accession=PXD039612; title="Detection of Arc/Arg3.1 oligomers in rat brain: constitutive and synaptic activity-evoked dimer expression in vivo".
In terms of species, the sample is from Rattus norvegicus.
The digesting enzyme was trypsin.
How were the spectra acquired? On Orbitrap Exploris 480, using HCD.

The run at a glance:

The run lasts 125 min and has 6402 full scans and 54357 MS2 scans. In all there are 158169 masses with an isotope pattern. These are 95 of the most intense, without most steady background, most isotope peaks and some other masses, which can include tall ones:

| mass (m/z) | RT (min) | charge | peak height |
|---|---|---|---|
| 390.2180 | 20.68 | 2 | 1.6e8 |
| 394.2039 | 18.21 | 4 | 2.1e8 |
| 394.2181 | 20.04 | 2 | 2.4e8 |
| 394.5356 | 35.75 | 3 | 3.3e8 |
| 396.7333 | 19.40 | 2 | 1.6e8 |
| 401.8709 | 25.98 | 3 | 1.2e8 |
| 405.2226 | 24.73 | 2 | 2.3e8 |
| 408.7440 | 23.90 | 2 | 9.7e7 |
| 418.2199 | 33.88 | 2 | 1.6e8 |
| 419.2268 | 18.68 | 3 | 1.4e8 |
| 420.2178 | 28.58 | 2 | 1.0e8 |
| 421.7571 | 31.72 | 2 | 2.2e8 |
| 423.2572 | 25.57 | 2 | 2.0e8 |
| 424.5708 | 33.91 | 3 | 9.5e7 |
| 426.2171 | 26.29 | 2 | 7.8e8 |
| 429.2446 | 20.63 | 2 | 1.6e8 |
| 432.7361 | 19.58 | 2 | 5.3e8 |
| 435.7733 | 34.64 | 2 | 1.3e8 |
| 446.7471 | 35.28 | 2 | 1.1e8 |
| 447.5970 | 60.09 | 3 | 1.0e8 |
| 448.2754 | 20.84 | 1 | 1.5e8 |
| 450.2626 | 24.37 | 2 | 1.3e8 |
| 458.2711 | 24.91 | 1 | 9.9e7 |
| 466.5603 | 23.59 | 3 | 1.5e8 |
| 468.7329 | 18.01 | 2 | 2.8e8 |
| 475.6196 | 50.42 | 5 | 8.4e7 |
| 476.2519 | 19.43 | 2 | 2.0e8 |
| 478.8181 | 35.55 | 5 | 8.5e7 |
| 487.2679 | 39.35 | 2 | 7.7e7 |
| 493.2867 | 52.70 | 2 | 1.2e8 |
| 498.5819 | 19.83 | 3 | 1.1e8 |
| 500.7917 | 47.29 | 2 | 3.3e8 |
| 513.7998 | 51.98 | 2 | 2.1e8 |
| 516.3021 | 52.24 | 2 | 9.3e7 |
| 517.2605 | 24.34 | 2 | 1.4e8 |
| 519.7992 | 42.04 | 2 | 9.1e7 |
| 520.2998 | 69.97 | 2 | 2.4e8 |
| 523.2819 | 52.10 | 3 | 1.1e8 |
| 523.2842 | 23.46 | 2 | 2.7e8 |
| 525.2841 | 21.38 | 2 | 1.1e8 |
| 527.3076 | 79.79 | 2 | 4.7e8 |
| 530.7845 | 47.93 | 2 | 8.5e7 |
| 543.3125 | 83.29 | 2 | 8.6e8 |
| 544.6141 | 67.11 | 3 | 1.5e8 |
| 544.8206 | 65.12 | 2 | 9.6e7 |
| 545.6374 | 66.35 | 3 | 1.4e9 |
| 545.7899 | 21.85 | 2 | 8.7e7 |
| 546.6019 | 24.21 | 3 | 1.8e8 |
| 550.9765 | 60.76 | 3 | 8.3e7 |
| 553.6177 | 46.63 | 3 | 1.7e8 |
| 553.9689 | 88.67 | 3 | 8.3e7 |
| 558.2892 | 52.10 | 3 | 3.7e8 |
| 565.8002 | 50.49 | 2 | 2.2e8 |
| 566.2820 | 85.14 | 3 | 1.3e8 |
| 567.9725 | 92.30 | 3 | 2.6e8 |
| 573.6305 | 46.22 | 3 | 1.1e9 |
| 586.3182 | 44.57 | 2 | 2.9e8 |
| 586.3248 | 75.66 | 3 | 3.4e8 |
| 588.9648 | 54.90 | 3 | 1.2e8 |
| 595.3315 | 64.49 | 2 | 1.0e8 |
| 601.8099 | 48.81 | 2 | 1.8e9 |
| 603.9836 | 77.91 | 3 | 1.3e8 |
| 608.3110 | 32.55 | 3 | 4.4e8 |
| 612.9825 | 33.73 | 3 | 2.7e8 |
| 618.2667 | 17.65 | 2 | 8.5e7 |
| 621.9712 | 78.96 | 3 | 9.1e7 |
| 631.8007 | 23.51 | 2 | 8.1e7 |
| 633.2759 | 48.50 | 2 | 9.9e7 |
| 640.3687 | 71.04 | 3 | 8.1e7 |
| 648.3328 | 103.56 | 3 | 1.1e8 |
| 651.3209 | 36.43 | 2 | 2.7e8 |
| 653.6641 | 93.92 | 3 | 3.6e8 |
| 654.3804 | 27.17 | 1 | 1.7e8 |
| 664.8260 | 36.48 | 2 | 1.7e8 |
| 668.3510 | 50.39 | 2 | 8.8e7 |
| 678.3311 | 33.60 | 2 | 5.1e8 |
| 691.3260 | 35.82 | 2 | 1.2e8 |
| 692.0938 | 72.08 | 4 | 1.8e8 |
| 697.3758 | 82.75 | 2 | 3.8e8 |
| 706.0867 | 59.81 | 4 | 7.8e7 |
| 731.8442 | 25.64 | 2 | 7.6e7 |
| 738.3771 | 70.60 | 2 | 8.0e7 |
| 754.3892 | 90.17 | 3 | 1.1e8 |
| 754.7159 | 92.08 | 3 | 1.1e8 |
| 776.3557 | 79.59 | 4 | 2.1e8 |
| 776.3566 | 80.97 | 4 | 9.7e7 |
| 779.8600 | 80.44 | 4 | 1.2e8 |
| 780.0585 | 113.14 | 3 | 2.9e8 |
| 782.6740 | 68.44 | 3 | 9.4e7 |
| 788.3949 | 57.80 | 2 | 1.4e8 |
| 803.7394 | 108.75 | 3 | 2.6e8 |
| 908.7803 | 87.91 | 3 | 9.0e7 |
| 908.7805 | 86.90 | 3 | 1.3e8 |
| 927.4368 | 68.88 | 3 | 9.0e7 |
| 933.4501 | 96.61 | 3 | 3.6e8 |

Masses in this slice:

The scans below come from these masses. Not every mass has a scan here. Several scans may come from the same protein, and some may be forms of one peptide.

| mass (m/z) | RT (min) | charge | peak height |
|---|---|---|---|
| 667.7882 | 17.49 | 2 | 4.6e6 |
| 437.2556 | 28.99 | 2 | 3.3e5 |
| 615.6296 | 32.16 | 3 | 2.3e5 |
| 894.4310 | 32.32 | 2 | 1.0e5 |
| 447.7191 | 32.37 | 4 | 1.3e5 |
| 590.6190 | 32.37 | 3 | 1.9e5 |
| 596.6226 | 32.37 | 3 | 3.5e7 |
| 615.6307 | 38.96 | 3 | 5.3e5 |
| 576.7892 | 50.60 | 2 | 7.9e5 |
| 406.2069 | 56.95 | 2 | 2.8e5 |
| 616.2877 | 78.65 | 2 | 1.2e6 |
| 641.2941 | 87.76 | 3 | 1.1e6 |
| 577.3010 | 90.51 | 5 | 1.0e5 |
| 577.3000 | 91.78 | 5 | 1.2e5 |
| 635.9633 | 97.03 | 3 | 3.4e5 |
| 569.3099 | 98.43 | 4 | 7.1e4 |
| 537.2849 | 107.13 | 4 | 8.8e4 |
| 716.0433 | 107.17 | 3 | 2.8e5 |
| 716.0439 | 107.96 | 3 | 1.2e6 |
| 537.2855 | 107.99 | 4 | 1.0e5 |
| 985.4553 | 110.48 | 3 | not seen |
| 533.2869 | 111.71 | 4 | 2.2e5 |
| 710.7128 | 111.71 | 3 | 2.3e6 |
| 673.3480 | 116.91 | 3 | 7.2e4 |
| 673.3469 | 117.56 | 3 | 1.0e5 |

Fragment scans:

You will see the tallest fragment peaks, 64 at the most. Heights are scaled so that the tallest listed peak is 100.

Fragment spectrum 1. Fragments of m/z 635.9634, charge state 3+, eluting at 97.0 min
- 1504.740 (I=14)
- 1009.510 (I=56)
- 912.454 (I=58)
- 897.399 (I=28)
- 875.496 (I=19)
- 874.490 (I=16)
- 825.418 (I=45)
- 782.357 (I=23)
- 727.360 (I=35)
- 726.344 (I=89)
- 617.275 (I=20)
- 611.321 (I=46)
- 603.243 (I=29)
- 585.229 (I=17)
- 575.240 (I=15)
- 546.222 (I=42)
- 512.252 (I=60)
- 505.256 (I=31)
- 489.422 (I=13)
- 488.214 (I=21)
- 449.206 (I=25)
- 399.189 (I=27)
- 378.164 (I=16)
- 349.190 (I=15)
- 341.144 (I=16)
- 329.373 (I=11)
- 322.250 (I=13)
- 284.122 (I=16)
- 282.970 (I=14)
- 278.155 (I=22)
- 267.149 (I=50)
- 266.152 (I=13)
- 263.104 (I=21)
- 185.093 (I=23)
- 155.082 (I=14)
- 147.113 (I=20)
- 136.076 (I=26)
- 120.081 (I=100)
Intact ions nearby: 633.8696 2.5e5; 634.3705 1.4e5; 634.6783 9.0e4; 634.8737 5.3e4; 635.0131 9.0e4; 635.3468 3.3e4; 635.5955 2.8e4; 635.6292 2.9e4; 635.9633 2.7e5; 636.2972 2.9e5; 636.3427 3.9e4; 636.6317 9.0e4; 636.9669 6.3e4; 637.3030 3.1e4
Peak assignments:
147.113	y1
278.155	y2
349.190	y3
512.252	y4
611.321	y5
726.344	y6
825.418	y7
912.454	y8
1009.510	y9
505.256	y9²⁺
782.357	b7
617.275	b6-H2O
267.149	a2
155.082	int GP
185.093	int PS
263.104	int FD
284.122	int PGE
341.144	int GPGE
378.164	int DVY
399.189	int DPSV
449.206	int DVYA
546.222	int PGEFD
120.081	immonium F
136.076	immonium Y
Proposed peptides: {"FFGPGEFDPSVDVYAMK": "99%"}

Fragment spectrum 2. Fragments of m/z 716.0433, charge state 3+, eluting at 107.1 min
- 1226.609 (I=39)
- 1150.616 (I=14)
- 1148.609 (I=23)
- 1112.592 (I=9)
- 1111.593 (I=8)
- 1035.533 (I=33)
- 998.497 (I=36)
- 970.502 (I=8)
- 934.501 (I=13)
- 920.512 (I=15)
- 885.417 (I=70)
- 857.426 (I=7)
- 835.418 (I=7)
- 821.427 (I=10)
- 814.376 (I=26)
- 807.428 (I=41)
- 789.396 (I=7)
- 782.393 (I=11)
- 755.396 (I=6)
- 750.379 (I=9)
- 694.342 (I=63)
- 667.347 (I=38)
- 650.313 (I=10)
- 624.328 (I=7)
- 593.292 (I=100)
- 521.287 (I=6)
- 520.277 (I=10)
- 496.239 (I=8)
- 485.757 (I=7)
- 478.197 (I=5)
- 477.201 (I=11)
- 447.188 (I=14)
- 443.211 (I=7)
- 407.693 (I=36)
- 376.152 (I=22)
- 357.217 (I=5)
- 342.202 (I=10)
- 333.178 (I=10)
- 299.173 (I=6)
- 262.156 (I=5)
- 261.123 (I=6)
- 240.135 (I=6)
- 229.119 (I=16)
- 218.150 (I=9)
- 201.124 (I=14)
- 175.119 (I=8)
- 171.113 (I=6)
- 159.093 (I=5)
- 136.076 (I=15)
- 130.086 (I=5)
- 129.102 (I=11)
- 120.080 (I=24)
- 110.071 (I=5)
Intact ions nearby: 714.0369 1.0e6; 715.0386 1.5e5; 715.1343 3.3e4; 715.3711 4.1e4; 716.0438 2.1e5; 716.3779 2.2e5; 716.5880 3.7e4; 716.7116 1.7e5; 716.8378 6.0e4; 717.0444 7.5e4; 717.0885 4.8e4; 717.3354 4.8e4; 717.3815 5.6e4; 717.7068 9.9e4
Peak assignments:
218.150	y2
333.178	y3
496.239	y4
593.292	y5
694.342	y6
807.428	y7
920.512	y8
1035.533	y9
1148.609	y10
357.217	b3
520.277	b4
667.347	b5
814.376	b6
407.693	b6²⁺
885.417	b7
443.211	b7²⁺
998.497	b8
1111.593	b9
1226.609	b10
129.102	y1-H2O
130.086	y1-NH3
201.124	y2-NH3
240.135	b2-H2O
650.313	b5-NH3
750.379	b6-CH4SO
934.501	b8-CH4SO
857.426	a7
970.502	a8
229.119	int EV
261.123	int PY
342.202	int IID
376.152	int PYD
447.188	int PYDA
477.201	int TPYD
120.080	immonium F
136.076	immonium Y
1112.592	b9 M+1
Proposed peptides: {"KEVYFM[Oxidation]AIIDILTPYDAK": "99%"}

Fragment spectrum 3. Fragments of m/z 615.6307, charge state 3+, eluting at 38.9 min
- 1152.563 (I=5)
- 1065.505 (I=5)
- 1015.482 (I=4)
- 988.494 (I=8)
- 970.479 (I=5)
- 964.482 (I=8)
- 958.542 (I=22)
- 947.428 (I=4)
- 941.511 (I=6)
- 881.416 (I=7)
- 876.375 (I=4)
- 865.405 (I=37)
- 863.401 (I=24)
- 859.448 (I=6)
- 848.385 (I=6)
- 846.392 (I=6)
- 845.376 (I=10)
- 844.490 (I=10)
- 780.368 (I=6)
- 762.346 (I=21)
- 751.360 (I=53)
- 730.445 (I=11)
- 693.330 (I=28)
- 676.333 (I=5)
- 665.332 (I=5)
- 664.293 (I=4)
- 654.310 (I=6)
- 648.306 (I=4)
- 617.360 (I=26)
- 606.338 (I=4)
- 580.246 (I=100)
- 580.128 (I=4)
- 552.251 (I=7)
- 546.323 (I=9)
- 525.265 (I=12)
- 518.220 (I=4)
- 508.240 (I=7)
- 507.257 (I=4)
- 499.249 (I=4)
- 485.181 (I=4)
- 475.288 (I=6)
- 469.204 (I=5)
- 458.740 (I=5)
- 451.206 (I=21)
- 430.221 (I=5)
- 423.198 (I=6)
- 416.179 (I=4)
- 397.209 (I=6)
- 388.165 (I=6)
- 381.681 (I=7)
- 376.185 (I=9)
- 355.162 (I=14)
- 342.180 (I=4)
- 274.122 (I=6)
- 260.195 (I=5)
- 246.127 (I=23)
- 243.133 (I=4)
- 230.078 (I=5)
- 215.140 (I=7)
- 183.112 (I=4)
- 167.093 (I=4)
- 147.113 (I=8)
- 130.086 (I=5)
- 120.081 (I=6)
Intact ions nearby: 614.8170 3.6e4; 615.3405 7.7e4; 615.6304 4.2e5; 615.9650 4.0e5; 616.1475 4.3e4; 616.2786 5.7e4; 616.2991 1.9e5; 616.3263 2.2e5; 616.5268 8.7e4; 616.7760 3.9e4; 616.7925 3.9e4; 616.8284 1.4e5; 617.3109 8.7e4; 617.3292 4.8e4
Peak assignments:
147.113	y1
397.209	y3
525.265	y4
654.310	y5
751.360	y6
376.185	y6²⁺
865.405	y7
964.482	y8
1065.505	y9
1152.563	y10
451.206	b5
580.246	b6
693.330	b7
780.368	b8
881.416	b9
130.086	y1-NH3
507.257	y4-H2O
508.240	y4-NH3
848.385	y7-NH3
762.346	b8-H2O
381.681	b8-H2O²⁺
863.401	b9-H2O
167.093	a1
552.251	a6
665.332	a7
215.140	int EI-CO
243.133	int EI
355.162	int PEQ
469.204	int NPEQ
Proposed peptides: {"[Carbamidomethyl]-HGAGAEISTVNPEQYSK": "40%", "H[Carbamidomethyl]GAGAEISTVNPEQYSK": "30%"}
The peaks do not settle the modification site.

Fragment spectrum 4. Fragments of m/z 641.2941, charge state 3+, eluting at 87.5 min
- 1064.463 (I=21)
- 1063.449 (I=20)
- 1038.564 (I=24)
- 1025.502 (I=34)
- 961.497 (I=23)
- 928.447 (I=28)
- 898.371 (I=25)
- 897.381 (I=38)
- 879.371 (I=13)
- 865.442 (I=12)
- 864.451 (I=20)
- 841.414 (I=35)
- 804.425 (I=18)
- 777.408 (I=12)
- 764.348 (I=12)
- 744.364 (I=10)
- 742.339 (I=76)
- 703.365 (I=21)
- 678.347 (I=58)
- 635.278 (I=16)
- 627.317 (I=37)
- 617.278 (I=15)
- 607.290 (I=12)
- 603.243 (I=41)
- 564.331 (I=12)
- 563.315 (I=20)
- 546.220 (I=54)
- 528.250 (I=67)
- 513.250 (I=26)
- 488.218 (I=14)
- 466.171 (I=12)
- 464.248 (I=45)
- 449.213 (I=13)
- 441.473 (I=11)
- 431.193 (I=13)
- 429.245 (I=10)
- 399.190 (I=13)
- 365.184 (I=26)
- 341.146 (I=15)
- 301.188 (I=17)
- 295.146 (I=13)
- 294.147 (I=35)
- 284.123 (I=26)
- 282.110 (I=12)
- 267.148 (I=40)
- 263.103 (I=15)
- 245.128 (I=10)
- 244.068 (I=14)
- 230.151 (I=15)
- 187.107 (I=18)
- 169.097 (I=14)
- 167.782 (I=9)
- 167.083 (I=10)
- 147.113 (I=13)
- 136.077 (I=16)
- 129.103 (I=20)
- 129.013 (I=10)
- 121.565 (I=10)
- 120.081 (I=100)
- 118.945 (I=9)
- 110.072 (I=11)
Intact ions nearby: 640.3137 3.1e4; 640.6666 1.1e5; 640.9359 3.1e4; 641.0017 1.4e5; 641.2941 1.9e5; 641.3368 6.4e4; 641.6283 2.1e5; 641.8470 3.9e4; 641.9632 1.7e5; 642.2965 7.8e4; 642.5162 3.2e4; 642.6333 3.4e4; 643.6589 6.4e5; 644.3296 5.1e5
Compared with scan 1, this peptide measures about 15.99 Da heavier. Shared peaks include that scan's y1. Moved by the same mass: that scan's y2 to 294.147, y3 to 365.184, y4 to 528.250, y5 to 627.317, y6 to 742.339.
Peak assignments:
147.113	y1
294.147	y2
365.184	y3
528.250	y4
627.317	y5
742.339	y6
841.414	y7
928.447	y8
1025.502	y9
513.250	y9²⁺
295.146	b2
449.213	b4
635.278	b6
897.381	b8
129.103	y1-H2O
230.151	y2-CH4SO
301.188	y3-CH4SO
464.248	y4-CH4SO
563.315	y5-CH4SO
678.347	y6-CH4SO
864.451	y8-CH4SO
961.497	y9-CH4SO
617.278	b6-H2O
764.348	b7-H2O
879.371	b8-H2O
1063.449	b10-H2O
267.148	a2
607.290	a6
169.097	int SV-H2O
187.107	int SV
263.103	int FD
284.123	int PGE
341.146	int GPGE
399.190	int DPSV
431.193	int PGEF
546.220	int PGEFD
120.081	immonium F
136.077	immonium Y
Proposed peptides: {"FFGPGEFDPSVDVYAM[Oxidation]K": "99%"}

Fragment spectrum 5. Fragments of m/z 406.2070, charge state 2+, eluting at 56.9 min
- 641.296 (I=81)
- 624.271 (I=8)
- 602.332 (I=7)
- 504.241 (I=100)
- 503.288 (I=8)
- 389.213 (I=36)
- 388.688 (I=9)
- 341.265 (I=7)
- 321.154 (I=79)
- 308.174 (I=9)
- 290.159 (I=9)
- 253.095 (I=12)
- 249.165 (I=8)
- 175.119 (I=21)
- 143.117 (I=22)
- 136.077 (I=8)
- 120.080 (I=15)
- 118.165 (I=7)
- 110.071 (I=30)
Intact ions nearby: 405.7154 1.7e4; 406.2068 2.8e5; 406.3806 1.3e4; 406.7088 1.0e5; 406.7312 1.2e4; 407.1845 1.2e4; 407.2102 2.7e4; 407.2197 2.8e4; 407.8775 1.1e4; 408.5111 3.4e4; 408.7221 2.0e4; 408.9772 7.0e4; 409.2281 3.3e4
Peak assignments:
175.119	y1
389.213	y3
504.241	y4
641.296	y5
321.154	y5²⁺
308.174	b3
624.271	y5-NH3
290.159	b3-H2O
143.117	a2
253.095	int HD
110.071	immonium H
Proposed peptides: {"GIHDVDR": "98%"}

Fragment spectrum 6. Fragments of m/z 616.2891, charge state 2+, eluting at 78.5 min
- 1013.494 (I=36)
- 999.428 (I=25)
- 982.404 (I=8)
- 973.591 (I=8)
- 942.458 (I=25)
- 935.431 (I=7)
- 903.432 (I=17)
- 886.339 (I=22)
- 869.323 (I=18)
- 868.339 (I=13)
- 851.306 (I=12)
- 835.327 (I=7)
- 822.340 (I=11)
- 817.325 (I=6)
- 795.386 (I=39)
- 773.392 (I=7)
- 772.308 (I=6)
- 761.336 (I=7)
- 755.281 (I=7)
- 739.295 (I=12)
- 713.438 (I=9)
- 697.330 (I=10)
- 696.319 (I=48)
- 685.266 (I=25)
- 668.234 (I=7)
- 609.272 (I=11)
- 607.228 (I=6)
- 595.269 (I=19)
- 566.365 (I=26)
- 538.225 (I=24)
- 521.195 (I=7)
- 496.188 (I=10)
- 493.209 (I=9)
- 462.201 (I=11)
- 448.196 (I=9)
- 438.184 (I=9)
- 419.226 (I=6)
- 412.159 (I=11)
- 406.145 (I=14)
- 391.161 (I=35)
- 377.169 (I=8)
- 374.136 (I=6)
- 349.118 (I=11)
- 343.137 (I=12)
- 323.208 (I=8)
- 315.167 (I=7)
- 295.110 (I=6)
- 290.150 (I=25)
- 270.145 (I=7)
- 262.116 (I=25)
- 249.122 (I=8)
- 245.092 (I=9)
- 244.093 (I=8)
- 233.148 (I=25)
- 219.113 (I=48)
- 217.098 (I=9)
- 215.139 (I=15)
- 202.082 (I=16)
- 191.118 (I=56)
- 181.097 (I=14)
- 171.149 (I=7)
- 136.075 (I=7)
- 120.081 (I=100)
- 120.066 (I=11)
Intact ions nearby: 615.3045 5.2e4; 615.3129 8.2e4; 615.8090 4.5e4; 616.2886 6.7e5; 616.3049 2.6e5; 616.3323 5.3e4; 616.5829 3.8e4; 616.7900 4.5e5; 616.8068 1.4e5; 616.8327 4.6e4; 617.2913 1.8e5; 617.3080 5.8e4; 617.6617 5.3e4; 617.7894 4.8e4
Peak assignments:
120.066	y1
233.148	y2
262.116	b2
391.161	b3
538.225	b4
685.266	b5
772.308	b6
886.339	b7
999.428	b8
215.139	y2-H2O
245.092	b2-NH3
374.136	b3-NH3
521.195	b4-NH3
668.234	b5-NH3
755.281	b6-NH3
822.340	b7-CH4SO
868.339	b7-H2O
869.323	b7-NH3
935.431	b8-CH4SO
982.404	b8-NH3
315.167	int SNI
349.118	int M[Oxidation]SN
462.201	int M[Oxidation]SNI
496.188	int FM[Oxidation]SN
120.081	immonium F
Proposed peptides: {"FNEFM[Oxidation]SNILT": "99%"}
Apparently also in the isolation window: AFAFVTFADDK, 2+, precursor 616.31. Ions: b2 219.113, b3 290.150, y3 377.169, y5 595.269, y6 696.319, y7 795.386, y8 942.458, y9 1013.494

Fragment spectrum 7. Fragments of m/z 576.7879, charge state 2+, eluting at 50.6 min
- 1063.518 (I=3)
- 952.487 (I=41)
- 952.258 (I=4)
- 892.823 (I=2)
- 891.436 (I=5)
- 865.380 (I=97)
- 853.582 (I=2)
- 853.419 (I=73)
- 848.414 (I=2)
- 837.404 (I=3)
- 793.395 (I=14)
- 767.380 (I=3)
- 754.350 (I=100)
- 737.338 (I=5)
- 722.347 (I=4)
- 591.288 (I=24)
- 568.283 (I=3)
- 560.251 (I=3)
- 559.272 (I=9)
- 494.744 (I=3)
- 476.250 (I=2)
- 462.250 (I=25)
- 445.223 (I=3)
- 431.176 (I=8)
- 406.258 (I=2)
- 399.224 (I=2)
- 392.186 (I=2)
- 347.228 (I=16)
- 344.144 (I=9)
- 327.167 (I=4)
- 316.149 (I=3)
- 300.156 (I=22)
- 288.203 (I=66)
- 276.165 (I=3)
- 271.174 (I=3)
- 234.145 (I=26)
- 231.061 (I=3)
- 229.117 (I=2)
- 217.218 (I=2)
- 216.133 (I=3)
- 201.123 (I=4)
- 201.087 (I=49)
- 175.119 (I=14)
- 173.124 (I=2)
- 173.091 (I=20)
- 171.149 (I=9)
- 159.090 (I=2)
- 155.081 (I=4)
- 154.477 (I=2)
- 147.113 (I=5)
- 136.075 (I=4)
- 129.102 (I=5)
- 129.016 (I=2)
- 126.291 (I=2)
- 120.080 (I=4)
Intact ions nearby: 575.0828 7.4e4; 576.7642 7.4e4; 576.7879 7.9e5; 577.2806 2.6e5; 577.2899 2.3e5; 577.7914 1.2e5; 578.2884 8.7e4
Peak assignments:
175.119	y1
276.165	y2
462.250	y3
591.288	y4
754.350	y5
853.419	y6
952.487	y7
201.087	b2
300.156	b3
399.224	b4
445.223	y3-NH3
1063.518	y8-H2O
173.091	a2
201.123	int EV-CO
229.117	int EV
136.075	immonium Y
159.090	immonium W
Proposed peptides: {"AEVVYEWTR": "99%"}

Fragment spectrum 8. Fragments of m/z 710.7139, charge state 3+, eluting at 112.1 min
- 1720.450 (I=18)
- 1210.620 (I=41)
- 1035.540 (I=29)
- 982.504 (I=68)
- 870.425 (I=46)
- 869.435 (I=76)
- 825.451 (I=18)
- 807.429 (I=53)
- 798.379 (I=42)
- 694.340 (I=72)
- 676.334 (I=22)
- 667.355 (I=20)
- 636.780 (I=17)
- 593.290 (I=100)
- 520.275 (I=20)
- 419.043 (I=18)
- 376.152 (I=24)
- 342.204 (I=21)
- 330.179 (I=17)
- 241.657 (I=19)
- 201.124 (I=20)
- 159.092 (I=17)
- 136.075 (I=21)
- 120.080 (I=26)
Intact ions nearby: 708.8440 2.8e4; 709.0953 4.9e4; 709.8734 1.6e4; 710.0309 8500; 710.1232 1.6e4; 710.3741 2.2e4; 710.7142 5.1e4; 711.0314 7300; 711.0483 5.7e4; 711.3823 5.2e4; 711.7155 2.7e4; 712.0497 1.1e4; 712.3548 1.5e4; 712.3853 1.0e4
Relative to scan 2, the neutral mass is about 15.99 Da lighter. Shared peaks include that scan's b4, b5, y5, y6, y7 and y9. Shifted by that mass: that scan's b6 to 798.379, b7 to 869.435, b8 to 982.504, b10 to 1210.620.
Peak assignments:
593.290	y5
694.340	y6
807.429	y7
1035.540	y9
520.275	b4
667.355	b5
798.379	b6
869.435	b7
982.504	b8
1210.620	b10
201.124	y2-NH3
676.334	y6-H2O
342.204	int IID
376.152	int PYD
120.080	immonium F
136.075	immonium Y
Proposed peptides: {"KEVYFMAIIDILTPYDAK": "99%"}

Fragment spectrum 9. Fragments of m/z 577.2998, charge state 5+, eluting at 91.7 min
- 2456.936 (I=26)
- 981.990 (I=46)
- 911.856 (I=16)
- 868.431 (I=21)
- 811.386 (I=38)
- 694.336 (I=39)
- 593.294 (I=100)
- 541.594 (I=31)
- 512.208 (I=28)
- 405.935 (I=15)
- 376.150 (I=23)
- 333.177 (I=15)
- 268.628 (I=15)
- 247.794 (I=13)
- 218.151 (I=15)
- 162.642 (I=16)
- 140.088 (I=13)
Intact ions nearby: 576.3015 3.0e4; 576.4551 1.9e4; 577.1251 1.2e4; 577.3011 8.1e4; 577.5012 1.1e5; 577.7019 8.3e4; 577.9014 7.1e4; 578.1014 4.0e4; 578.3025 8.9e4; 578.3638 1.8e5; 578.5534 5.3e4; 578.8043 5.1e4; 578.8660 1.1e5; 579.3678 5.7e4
Relative to scan 2, the neutral mass is about 736.35 Da heavier. Shared peaks include that scan's y2, y3, y5 and y6. Shifted by that mass, divided by the ion's charge: scan 2's b7²⁺ to 811.386 (b14²⁺ here).
Peak assignments:
218.151	y2
333.177	y3
593.294	y5
694.336	y6
512.208	b5
811.386	b14²⁺
981.990	b17²⁺
376.150	int PYD
Proposed peptides: {"SHESAPKKEVYFM[Oxidation]AIIDILTPYDAK": "90%"}

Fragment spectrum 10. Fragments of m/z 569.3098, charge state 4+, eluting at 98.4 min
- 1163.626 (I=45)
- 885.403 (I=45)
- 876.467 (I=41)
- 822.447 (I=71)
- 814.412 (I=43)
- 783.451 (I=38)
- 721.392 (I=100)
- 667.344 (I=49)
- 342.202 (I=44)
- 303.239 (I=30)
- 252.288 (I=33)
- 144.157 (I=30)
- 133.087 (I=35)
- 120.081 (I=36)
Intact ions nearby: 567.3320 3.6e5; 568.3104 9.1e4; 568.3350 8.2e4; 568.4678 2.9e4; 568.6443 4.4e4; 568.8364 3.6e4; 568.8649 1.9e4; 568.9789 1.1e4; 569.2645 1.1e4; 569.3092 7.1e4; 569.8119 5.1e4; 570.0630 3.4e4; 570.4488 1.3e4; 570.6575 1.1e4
Relative to scan 2, the neutral mass is about 128.10 Da heavier. Shared peaks include scan 2's b5 and b7. Moved by the same mass: scan 2's y5 to 721.392 (y6 here), y6 to 822.447 (y7 here), y9 to 1163.626 (y10 here).
Peak assignments:
721.392	y6
822.447	y7
1163.626	y10
667.344	b5
885.403	b7
342.202	int IID
120.081	immonium F
Proposed peptides: {"KEVYFM[Oxidation]AIIDILTPYDAKK": "90%"}

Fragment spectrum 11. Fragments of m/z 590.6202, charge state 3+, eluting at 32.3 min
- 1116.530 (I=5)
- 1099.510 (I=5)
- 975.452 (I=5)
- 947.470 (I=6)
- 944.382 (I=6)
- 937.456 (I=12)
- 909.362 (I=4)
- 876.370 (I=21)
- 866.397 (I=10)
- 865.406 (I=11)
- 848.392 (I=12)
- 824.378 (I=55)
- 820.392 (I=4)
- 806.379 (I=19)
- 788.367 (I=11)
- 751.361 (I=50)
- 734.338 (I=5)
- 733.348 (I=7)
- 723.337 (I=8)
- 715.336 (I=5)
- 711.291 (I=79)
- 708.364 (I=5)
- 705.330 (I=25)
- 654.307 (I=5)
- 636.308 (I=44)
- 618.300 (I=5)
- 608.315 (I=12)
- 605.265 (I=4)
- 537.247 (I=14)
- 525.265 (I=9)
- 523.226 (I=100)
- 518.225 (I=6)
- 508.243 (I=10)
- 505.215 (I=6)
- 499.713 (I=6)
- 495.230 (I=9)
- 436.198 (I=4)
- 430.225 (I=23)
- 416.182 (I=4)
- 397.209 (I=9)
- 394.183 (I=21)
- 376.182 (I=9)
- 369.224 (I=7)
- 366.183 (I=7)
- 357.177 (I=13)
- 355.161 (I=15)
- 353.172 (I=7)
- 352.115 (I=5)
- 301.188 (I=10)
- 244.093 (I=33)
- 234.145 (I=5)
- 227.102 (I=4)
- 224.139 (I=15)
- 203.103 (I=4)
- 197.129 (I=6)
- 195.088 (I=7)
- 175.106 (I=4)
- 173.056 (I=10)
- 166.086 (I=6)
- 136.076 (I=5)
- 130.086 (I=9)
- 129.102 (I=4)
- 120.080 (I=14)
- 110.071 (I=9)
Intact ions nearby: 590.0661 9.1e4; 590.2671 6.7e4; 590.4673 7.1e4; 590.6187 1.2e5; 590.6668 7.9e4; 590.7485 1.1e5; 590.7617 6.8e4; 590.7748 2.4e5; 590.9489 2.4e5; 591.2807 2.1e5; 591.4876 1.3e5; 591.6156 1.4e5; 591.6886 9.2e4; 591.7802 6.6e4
Peak assignments: nothing assigned
Proposed peptides: unknown

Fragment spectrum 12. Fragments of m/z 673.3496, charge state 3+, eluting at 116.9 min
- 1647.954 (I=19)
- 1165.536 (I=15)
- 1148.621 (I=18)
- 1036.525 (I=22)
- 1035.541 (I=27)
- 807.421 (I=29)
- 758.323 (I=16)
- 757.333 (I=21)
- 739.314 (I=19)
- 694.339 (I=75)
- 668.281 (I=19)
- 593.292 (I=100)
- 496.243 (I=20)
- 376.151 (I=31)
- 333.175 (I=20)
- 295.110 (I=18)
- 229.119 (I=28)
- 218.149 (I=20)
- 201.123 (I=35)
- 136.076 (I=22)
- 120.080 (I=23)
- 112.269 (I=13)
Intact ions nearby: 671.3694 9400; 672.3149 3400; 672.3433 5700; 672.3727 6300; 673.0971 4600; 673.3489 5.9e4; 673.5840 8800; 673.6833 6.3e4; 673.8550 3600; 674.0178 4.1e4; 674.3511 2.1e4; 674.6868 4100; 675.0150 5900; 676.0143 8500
Compared with scan 2, the neutral mass is about 128.08 Da lighter. Recurring here: that scan's y2, y3, y4, y5, y6, y7, y9 and y10. Moved by the same mass: scan 2's b7 to 757.333 (b6 here).
Peak assignments:
218.149	y2
333.175	y3
496.243	y4
593.292	y5
694.339	y6
807.421	y7
1035.541	y9
1148.621	y10
229.119	b2
757.333	b6
668.281	b5-H2O
739.314	b6-H2O
201.123	a2
295.110	int FM[Oxidation]
376.151	int PYD
120.080	immonium F
136.076	immonium Y
Proposed peptides: {"EVYFM[Oxidation]AIIDILTPYDAK": "90%"}

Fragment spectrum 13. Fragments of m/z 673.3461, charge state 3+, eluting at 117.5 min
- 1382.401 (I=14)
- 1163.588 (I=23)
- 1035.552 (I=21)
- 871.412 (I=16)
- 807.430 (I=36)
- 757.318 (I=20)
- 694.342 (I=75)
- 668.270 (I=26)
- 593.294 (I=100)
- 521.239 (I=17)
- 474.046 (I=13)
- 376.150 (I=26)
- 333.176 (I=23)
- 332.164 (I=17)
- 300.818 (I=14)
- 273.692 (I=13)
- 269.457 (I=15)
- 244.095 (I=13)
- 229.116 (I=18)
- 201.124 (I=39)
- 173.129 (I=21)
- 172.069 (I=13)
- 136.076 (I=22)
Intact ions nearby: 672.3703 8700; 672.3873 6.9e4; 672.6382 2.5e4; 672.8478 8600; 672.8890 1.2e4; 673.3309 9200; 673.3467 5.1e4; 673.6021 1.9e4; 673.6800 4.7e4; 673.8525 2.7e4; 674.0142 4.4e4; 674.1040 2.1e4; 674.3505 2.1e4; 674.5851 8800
Same precursor as scan 12. The peaks in common include that scan's b2, b6, y3, y5, y6, y7 and y9.
Peak assignments:
333.176	y3
593.294	y5
694.342	y6
807.430	y7
1035.552	y9
229.116	b2
757.318	b6
521.239	b4-H2O
668.270	b5-H2O
201.124	a2
332.164	int M[Oxidation]AI
376.150	int PYD
136.076	immonium Y
Proposed peptides: {"EVYFM[Oxidation]AIIDILTPYDAK": "90%"}

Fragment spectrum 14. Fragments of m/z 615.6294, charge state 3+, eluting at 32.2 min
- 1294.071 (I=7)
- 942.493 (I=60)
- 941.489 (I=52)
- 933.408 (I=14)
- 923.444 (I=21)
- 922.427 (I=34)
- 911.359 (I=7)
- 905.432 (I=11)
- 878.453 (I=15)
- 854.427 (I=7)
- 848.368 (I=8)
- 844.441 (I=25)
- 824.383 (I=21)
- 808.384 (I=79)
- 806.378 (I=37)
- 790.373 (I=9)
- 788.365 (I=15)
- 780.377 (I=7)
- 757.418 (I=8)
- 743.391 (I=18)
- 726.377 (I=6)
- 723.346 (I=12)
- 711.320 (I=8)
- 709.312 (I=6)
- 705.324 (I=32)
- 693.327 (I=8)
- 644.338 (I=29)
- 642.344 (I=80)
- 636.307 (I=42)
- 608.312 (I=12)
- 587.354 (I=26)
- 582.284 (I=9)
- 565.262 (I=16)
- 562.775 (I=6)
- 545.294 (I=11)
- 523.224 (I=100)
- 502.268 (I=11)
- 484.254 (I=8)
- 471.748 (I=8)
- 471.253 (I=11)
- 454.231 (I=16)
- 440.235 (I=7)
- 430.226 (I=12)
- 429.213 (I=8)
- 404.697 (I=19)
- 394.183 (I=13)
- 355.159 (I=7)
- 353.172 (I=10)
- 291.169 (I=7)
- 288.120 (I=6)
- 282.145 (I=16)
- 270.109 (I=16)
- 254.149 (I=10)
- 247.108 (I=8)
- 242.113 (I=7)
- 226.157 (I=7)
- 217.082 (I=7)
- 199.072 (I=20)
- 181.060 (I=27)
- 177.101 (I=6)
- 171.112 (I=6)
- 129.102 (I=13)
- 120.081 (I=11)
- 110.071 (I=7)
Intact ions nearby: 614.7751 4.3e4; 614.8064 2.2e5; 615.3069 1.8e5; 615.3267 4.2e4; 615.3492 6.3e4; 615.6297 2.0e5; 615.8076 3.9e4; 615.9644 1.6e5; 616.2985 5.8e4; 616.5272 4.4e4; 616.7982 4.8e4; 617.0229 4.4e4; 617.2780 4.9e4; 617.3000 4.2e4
Peak assignments: nothing assigned
Proposed peptides: not identified

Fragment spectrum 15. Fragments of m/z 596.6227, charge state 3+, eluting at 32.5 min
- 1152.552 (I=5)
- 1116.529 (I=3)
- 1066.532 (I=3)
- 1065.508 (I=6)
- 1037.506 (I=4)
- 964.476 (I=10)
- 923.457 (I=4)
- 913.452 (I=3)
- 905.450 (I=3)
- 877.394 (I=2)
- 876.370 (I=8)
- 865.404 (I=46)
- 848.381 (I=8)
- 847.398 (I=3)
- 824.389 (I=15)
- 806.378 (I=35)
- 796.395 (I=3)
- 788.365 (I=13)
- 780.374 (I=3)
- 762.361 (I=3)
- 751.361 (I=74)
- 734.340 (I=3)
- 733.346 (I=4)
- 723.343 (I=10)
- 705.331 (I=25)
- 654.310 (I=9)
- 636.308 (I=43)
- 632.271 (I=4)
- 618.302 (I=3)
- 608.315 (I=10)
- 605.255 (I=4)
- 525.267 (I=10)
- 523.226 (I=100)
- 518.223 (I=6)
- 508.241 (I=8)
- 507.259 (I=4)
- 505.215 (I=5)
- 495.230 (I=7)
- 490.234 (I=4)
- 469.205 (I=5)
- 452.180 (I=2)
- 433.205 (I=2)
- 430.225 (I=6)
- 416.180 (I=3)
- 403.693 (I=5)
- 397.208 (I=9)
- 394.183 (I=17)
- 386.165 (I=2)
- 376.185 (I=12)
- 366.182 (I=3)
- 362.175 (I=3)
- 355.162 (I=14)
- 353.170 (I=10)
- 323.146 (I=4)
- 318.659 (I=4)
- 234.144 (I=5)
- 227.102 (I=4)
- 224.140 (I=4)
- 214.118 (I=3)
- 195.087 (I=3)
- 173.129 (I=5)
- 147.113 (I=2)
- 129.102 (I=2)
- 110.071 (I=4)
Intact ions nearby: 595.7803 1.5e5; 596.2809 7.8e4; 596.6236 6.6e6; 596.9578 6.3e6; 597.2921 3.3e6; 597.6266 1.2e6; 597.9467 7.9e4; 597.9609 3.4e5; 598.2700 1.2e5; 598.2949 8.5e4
Peak assignments:
147.113	y1
234.144	y2
397.208	y3
525.267	y4
654.310	y5
751.361	y6
376.185	y6²⁺
865.404	y7
433.205	y7²⁺
964.476	y8
1152.552	y10
195.087	b2
323.146	b4
394.183	b5
523.226	b6
636.308	b7
318.659	b7²⁺
723.343	b8
362.175	b8²⁺
824.389	b9
923.457	b10
1037.506	b11
129.102	y1-H2O
507.259	y4-H2O
508.241	y4-NH3
733.346	y6-H2O
734.340	y6-NH3
847.398	y7-H2O
848.381	y7-NH3
505.215	b6-H2O
618.302	b7-H2O
705.331	b8-H2O
353.170	b8-H2O²⁺
806.378	b9-H2O
403.693	b9-H2O²⁺
905.450	b10-H2O
495.230	a6
608.315	a7
796.395	a9
214.118	int VN
227.102	int PE
355.162	int PEQ
469.205	int NPEQ
518.223	int PEQY
605.255	int PEQYS
110.071	immonium H
Proposed peptides: {"HGAGAEISTVNPEQYSK": "99%"}

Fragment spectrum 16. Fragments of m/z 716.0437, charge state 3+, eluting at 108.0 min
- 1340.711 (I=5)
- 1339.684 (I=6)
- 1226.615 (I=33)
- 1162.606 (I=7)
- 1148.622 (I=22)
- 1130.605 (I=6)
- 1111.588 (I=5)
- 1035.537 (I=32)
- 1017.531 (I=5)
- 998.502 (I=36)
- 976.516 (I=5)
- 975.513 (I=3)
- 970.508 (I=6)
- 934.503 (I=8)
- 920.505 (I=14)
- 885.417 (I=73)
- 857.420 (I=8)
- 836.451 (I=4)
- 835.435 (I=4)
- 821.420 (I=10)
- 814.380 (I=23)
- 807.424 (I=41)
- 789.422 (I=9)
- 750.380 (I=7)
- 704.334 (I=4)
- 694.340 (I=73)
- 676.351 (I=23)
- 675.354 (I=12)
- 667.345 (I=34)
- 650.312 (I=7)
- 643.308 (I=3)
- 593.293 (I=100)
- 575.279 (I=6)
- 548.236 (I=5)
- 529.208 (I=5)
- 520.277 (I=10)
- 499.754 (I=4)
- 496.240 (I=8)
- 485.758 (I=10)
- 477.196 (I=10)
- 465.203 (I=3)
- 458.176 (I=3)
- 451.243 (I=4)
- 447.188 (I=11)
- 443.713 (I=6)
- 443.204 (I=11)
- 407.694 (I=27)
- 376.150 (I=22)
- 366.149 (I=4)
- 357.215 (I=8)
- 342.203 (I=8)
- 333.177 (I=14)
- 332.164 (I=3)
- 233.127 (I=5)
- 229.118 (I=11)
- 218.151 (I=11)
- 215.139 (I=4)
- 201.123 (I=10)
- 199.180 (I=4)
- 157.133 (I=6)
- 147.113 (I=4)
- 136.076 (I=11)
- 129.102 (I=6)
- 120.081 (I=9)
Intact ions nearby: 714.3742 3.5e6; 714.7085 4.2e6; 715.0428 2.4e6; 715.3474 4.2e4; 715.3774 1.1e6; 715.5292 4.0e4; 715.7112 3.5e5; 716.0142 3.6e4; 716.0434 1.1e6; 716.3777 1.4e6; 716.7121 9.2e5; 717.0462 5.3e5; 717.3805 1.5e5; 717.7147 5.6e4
The same precursor as scan 2. Recurring here: scan 2's y3, y4, y5, y6, y7, y8, y9 and y10.
Peak assignments:
147.113	y1
218.151	y2
333.177	y3
496.240	y4
593.293	y5
694.340	y6
807.424	y7
920.505	y8
1035.537	y9
1148.622	y10
357.215	b3
520.277	b4
667.345	b5
814.380	b6
407.694	b6²⁺
885.417	b7
998.502	b8
499.754	b8²⁺
1111.588	b9
1226.615	b10
1339.684	b11
129.102	y1-H2O
201.123	y2-NH3
575.279	y5-H2O
1017.531	y9-H2O
1130.605	y10-H2O
650.312	b5-NH3
750.380	b6-CH4SO
821.420	b7-CH4SO
934.503	b8-CH4SO
857.420	a7
970.508	a8
215.139	int LT
229.118	int EV
332.164	int M[Oxidation]AI
342.203	int IID
366.149	int FM[Oxidation]A
376.150	int PYD
447.188	int PYDA
458.176	int YFM[Oxidation]
477.196	int TPYD
529.208	int YFM[Oxidation]A
120.081	immonium F
136.076	immonium Y
Proposed peptides: {"KEVYFM[Oxidation]AIIDILTPYDAK": "99%"}

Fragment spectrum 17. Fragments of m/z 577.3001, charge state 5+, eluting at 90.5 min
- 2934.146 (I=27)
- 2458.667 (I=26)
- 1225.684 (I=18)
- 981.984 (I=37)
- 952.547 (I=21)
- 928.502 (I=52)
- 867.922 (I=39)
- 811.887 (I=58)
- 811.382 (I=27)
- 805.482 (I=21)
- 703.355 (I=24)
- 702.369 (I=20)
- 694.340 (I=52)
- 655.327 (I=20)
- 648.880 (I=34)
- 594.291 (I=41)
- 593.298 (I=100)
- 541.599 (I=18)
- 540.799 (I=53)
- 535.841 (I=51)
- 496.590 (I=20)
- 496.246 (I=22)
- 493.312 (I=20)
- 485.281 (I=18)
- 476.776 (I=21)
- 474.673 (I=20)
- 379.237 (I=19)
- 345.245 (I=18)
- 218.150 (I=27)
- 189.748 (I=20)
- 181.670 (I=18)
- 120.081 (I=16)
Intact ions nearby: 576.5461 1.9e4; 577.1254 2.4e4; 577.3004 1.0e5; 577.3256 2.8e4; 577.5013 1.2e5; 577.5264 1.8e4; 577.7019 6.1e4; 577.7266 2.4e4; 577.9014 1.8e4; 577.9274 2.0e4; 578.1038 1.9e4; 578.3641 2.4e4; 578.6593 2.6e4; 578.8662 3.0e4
Same precursor as scan 9. Shared peaks include that scan's b14²⁺, b17²⁺, y2, y5 and y6.
Peak assignments:
218.150	y2
496.246	y4
593.298	y5
694.340	y6
811.382	b14²⁺
867.922	b15²⁺
981.984	b17²⁺
120.081	immonium F
Proposed peptides: {"SHESAPKKEVYFM[Oxidation]AIIDILTPYDAK": "90%"}

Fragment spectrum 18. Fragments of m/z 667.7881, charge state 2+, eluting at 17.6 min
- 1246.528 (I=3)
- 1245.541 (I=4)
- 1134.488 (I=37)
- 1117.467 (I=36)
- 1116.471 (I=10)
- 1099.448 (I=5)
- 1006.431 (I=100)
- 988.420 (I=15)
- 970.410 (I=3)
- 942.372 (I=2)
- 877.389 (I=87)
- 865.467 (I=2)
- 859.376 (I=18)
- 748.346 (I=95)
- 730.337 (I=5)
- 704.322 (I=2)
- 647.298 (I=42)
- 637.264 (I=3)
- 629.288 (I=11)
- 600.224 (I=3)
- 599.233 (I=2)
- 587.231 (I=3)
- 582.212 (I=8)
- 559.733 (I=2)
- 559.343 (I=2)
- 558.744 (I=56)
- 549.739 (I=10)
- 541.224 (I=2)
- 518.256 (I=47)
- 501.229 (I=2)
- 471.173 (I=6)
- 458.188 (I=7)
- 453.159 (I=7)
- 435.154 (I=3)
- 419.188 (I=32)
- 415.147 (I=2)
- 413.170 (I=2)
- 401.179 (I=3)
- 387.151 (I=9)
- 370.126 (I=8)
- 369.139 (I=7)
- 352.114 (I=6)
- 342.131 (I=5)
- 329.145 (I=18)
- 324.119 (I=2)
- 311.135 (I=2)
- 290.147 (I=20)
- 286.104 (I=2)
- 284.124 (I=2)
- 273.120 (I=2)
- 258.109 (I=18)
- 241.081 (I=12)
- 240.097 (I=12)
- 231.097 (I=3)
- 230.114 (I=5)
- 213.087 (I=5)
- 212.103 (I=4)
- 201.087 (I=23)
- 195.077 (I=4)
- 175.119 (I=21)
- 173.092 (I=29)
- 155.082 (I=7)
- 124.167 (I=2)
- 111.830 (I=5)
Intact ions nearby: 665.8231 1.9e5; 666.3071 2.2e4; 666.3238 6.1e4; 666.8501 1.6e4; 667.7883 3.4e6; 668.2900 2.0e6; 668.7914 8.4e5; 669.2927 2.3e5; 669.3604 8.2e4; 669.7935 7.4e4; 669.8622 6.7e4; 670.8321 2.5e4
Peak assignments:
175.119	y1
290.147	y2
419.188	y3
518.256	y4
647.298	y5
748.346	y6
877.389	y7
1006.431	y8
1134.488	y9
201.087	b2
329.145	b3
458.188	b4
587.231	b5
273.120	y2-NH3
401.179	y3-H2O
501.229	y4-NH3
629.288	y5-H2O
730.337	y6-H2O
859.376	y7-H2O
988.420	y8-H2O
1116.471	y9-H2O
1117.467	y9-NH3
558.744	y9-H2O²⁺
311.135	b3-H2O
173.092	a2
213.087	int ET-H2O
230.114	int EQ-CO
231.097	int ET
240.097	int EQ-H2O
258.109	int EQ
369.139	int EQE-H2O
387.151	int EQE
Proposed peptides: {"AEQEETEVEDR": "99%"}

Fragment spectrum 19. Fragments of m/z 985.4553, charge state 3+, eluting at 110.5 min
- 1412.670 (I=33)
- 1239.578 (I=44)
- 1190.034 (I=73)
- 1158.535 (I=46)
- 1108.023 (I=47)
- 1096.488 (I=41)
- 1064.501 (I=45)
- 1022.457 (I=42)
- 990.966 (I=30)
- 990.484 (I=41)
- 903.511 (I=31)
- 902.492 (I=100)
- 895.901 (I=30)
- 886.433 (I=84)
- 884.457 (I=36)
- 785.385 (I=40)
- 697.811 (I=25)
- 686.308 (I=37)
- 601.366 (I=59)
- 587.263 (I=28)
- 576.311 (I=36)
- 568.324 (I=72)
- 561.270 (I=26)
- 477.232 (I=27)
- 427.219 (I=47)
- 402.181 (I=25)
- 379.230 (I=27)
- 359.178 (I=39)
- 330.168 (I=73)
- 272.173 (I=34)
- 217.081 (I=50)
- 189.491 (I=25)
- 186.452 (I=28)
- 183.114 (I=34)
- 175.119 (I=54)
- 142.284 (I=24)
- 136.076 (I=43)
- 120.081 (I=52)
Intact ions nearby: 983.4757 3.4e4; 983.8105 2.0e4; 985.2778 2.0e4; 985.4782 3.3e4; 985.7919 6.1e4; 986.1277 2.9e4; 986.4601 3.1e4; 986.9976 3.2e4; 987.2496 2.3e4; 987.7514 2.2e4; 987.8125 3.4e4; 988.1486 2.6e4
Peak assignments:
175.119	y1
568.324	y4
895.901	y14²⁺
1022.457	y17²⁺
1190.034	y20²⁺
1239.578	y21²⁺
217.081	b2
330.168	b3
477.232	b4
576.311	b5
120.081	immonium F
136.076	immonium Y
Proposed peptides: {"TDIFVTSFGPVSDHDM[Oxidation]EYTIDVFFR": "90%"}

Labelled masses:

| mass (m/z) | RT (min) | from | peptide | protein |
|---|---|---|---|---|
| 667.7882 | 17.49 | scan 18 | AEQEETEVEDR | Pip4k2b |
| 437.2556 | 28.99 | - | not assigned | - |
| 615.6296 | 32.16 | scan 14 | not assigned | - |
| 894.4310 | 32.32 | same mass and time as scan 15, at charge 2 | HGAGAEISTVNPEQYSK | Pip4k2b (or a close relative) |
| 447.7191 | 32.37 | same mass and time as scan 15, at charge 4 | HGAGAEISTVNPEQYSK | Pip4k2b (or a close relative) |
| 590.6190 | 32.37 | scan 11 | not assigned | - |
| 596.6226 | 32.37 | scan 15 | HGAGAEISTVNPEQYSK | Pip4k2b (or a close relative) |
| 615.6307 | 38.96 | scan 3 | [Carbamidomethyl]-HGAGAEISTVNPEQYSK (only a guess) | Pip4k2b (or a close relative), if the peptide is right |
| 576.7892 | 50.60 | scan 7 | AEVVYEWTR | Gabra1 |
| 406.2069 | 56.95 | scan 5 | GIHDVDR | Pip4k2b |
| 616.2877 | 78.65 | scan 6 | FNEFM[Oxidation]SNILT | Pip4k2b |
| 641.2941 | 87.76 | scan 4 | FFGPGEFDPSVDVYAM[Oxidation]K | Pip4k2b |
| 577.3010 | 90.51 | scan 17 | SHESAPKKEVYFM[Oxidation]AIIDILTPYDAK | Pip4k2b |
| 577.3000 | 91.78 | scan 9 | SHESAPKKEVYFM[Oxidation]AIIDILTPYDAK | Pip4k2b |
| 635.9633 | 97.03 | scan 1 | FFGPGEFDPSVDVYAMK | Pip4k2b |
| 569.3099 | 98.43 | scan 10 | KEVYFM[Oxidation]AIIDILTPYDAKK | Pip4k2b |
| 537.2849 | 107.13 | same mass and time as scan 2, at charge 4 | KEVYFM[Oxidation]AIIDILTPYDAK | Pip4k2b |
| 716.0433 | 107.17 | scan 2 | KEVYFM[Oxidation]AIIDILTPYDAK | Pip4k2b |
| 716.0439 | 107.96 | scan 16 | KEVYFM[Oxidation]AIIDILTPYDAK | Pip4k2b |
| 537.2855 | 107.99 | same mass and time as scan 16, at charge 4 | KEVYFM[Oxidation]AIIDILTPYDAK | Pip4k2b |
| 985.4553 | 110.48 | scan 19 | TDIFVTSFGPVSDHDM[Oxidation]EYTIDVFFR | Gabra1 |
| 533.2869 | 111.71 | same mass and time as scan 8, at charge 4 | KEVYFMAIIDILTPYDAK | Pip4k2b |
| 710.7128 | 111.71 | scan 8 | KEVYFMAIIDILTPYDAK | Pip4k2b |
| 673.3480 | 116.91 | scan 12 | EVYFM[Oxidation]AIIDILTPYDAK | Pip4k2b |
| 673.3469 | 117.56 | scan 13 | EVYFM[Oxidation]AIIDILTPYDAK | Pip4k2b |

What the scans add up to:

- Scans 1, 2, 4, 5, 6, 8, 9, 10, 12, 13, 15, 16, 17 and 18: 9 peptides of Phosphatidylinositol 5-phosphate 4-kinase type-2 beta (Pip4k2b, O88377). These scans cover residues 284-301, 336-378, 389-405 and 407-416 of its 416 residues. 1 of the peptides could also come from a close relative. Scan 3 may belong here too.
- Scans 7 and 19: 2 peptides of Gamma-aminobutyric acid receptor subunit alpha-1 (Gabra1, P62813). These scans cover residues 69-93 and 191-199 of its 455 residues.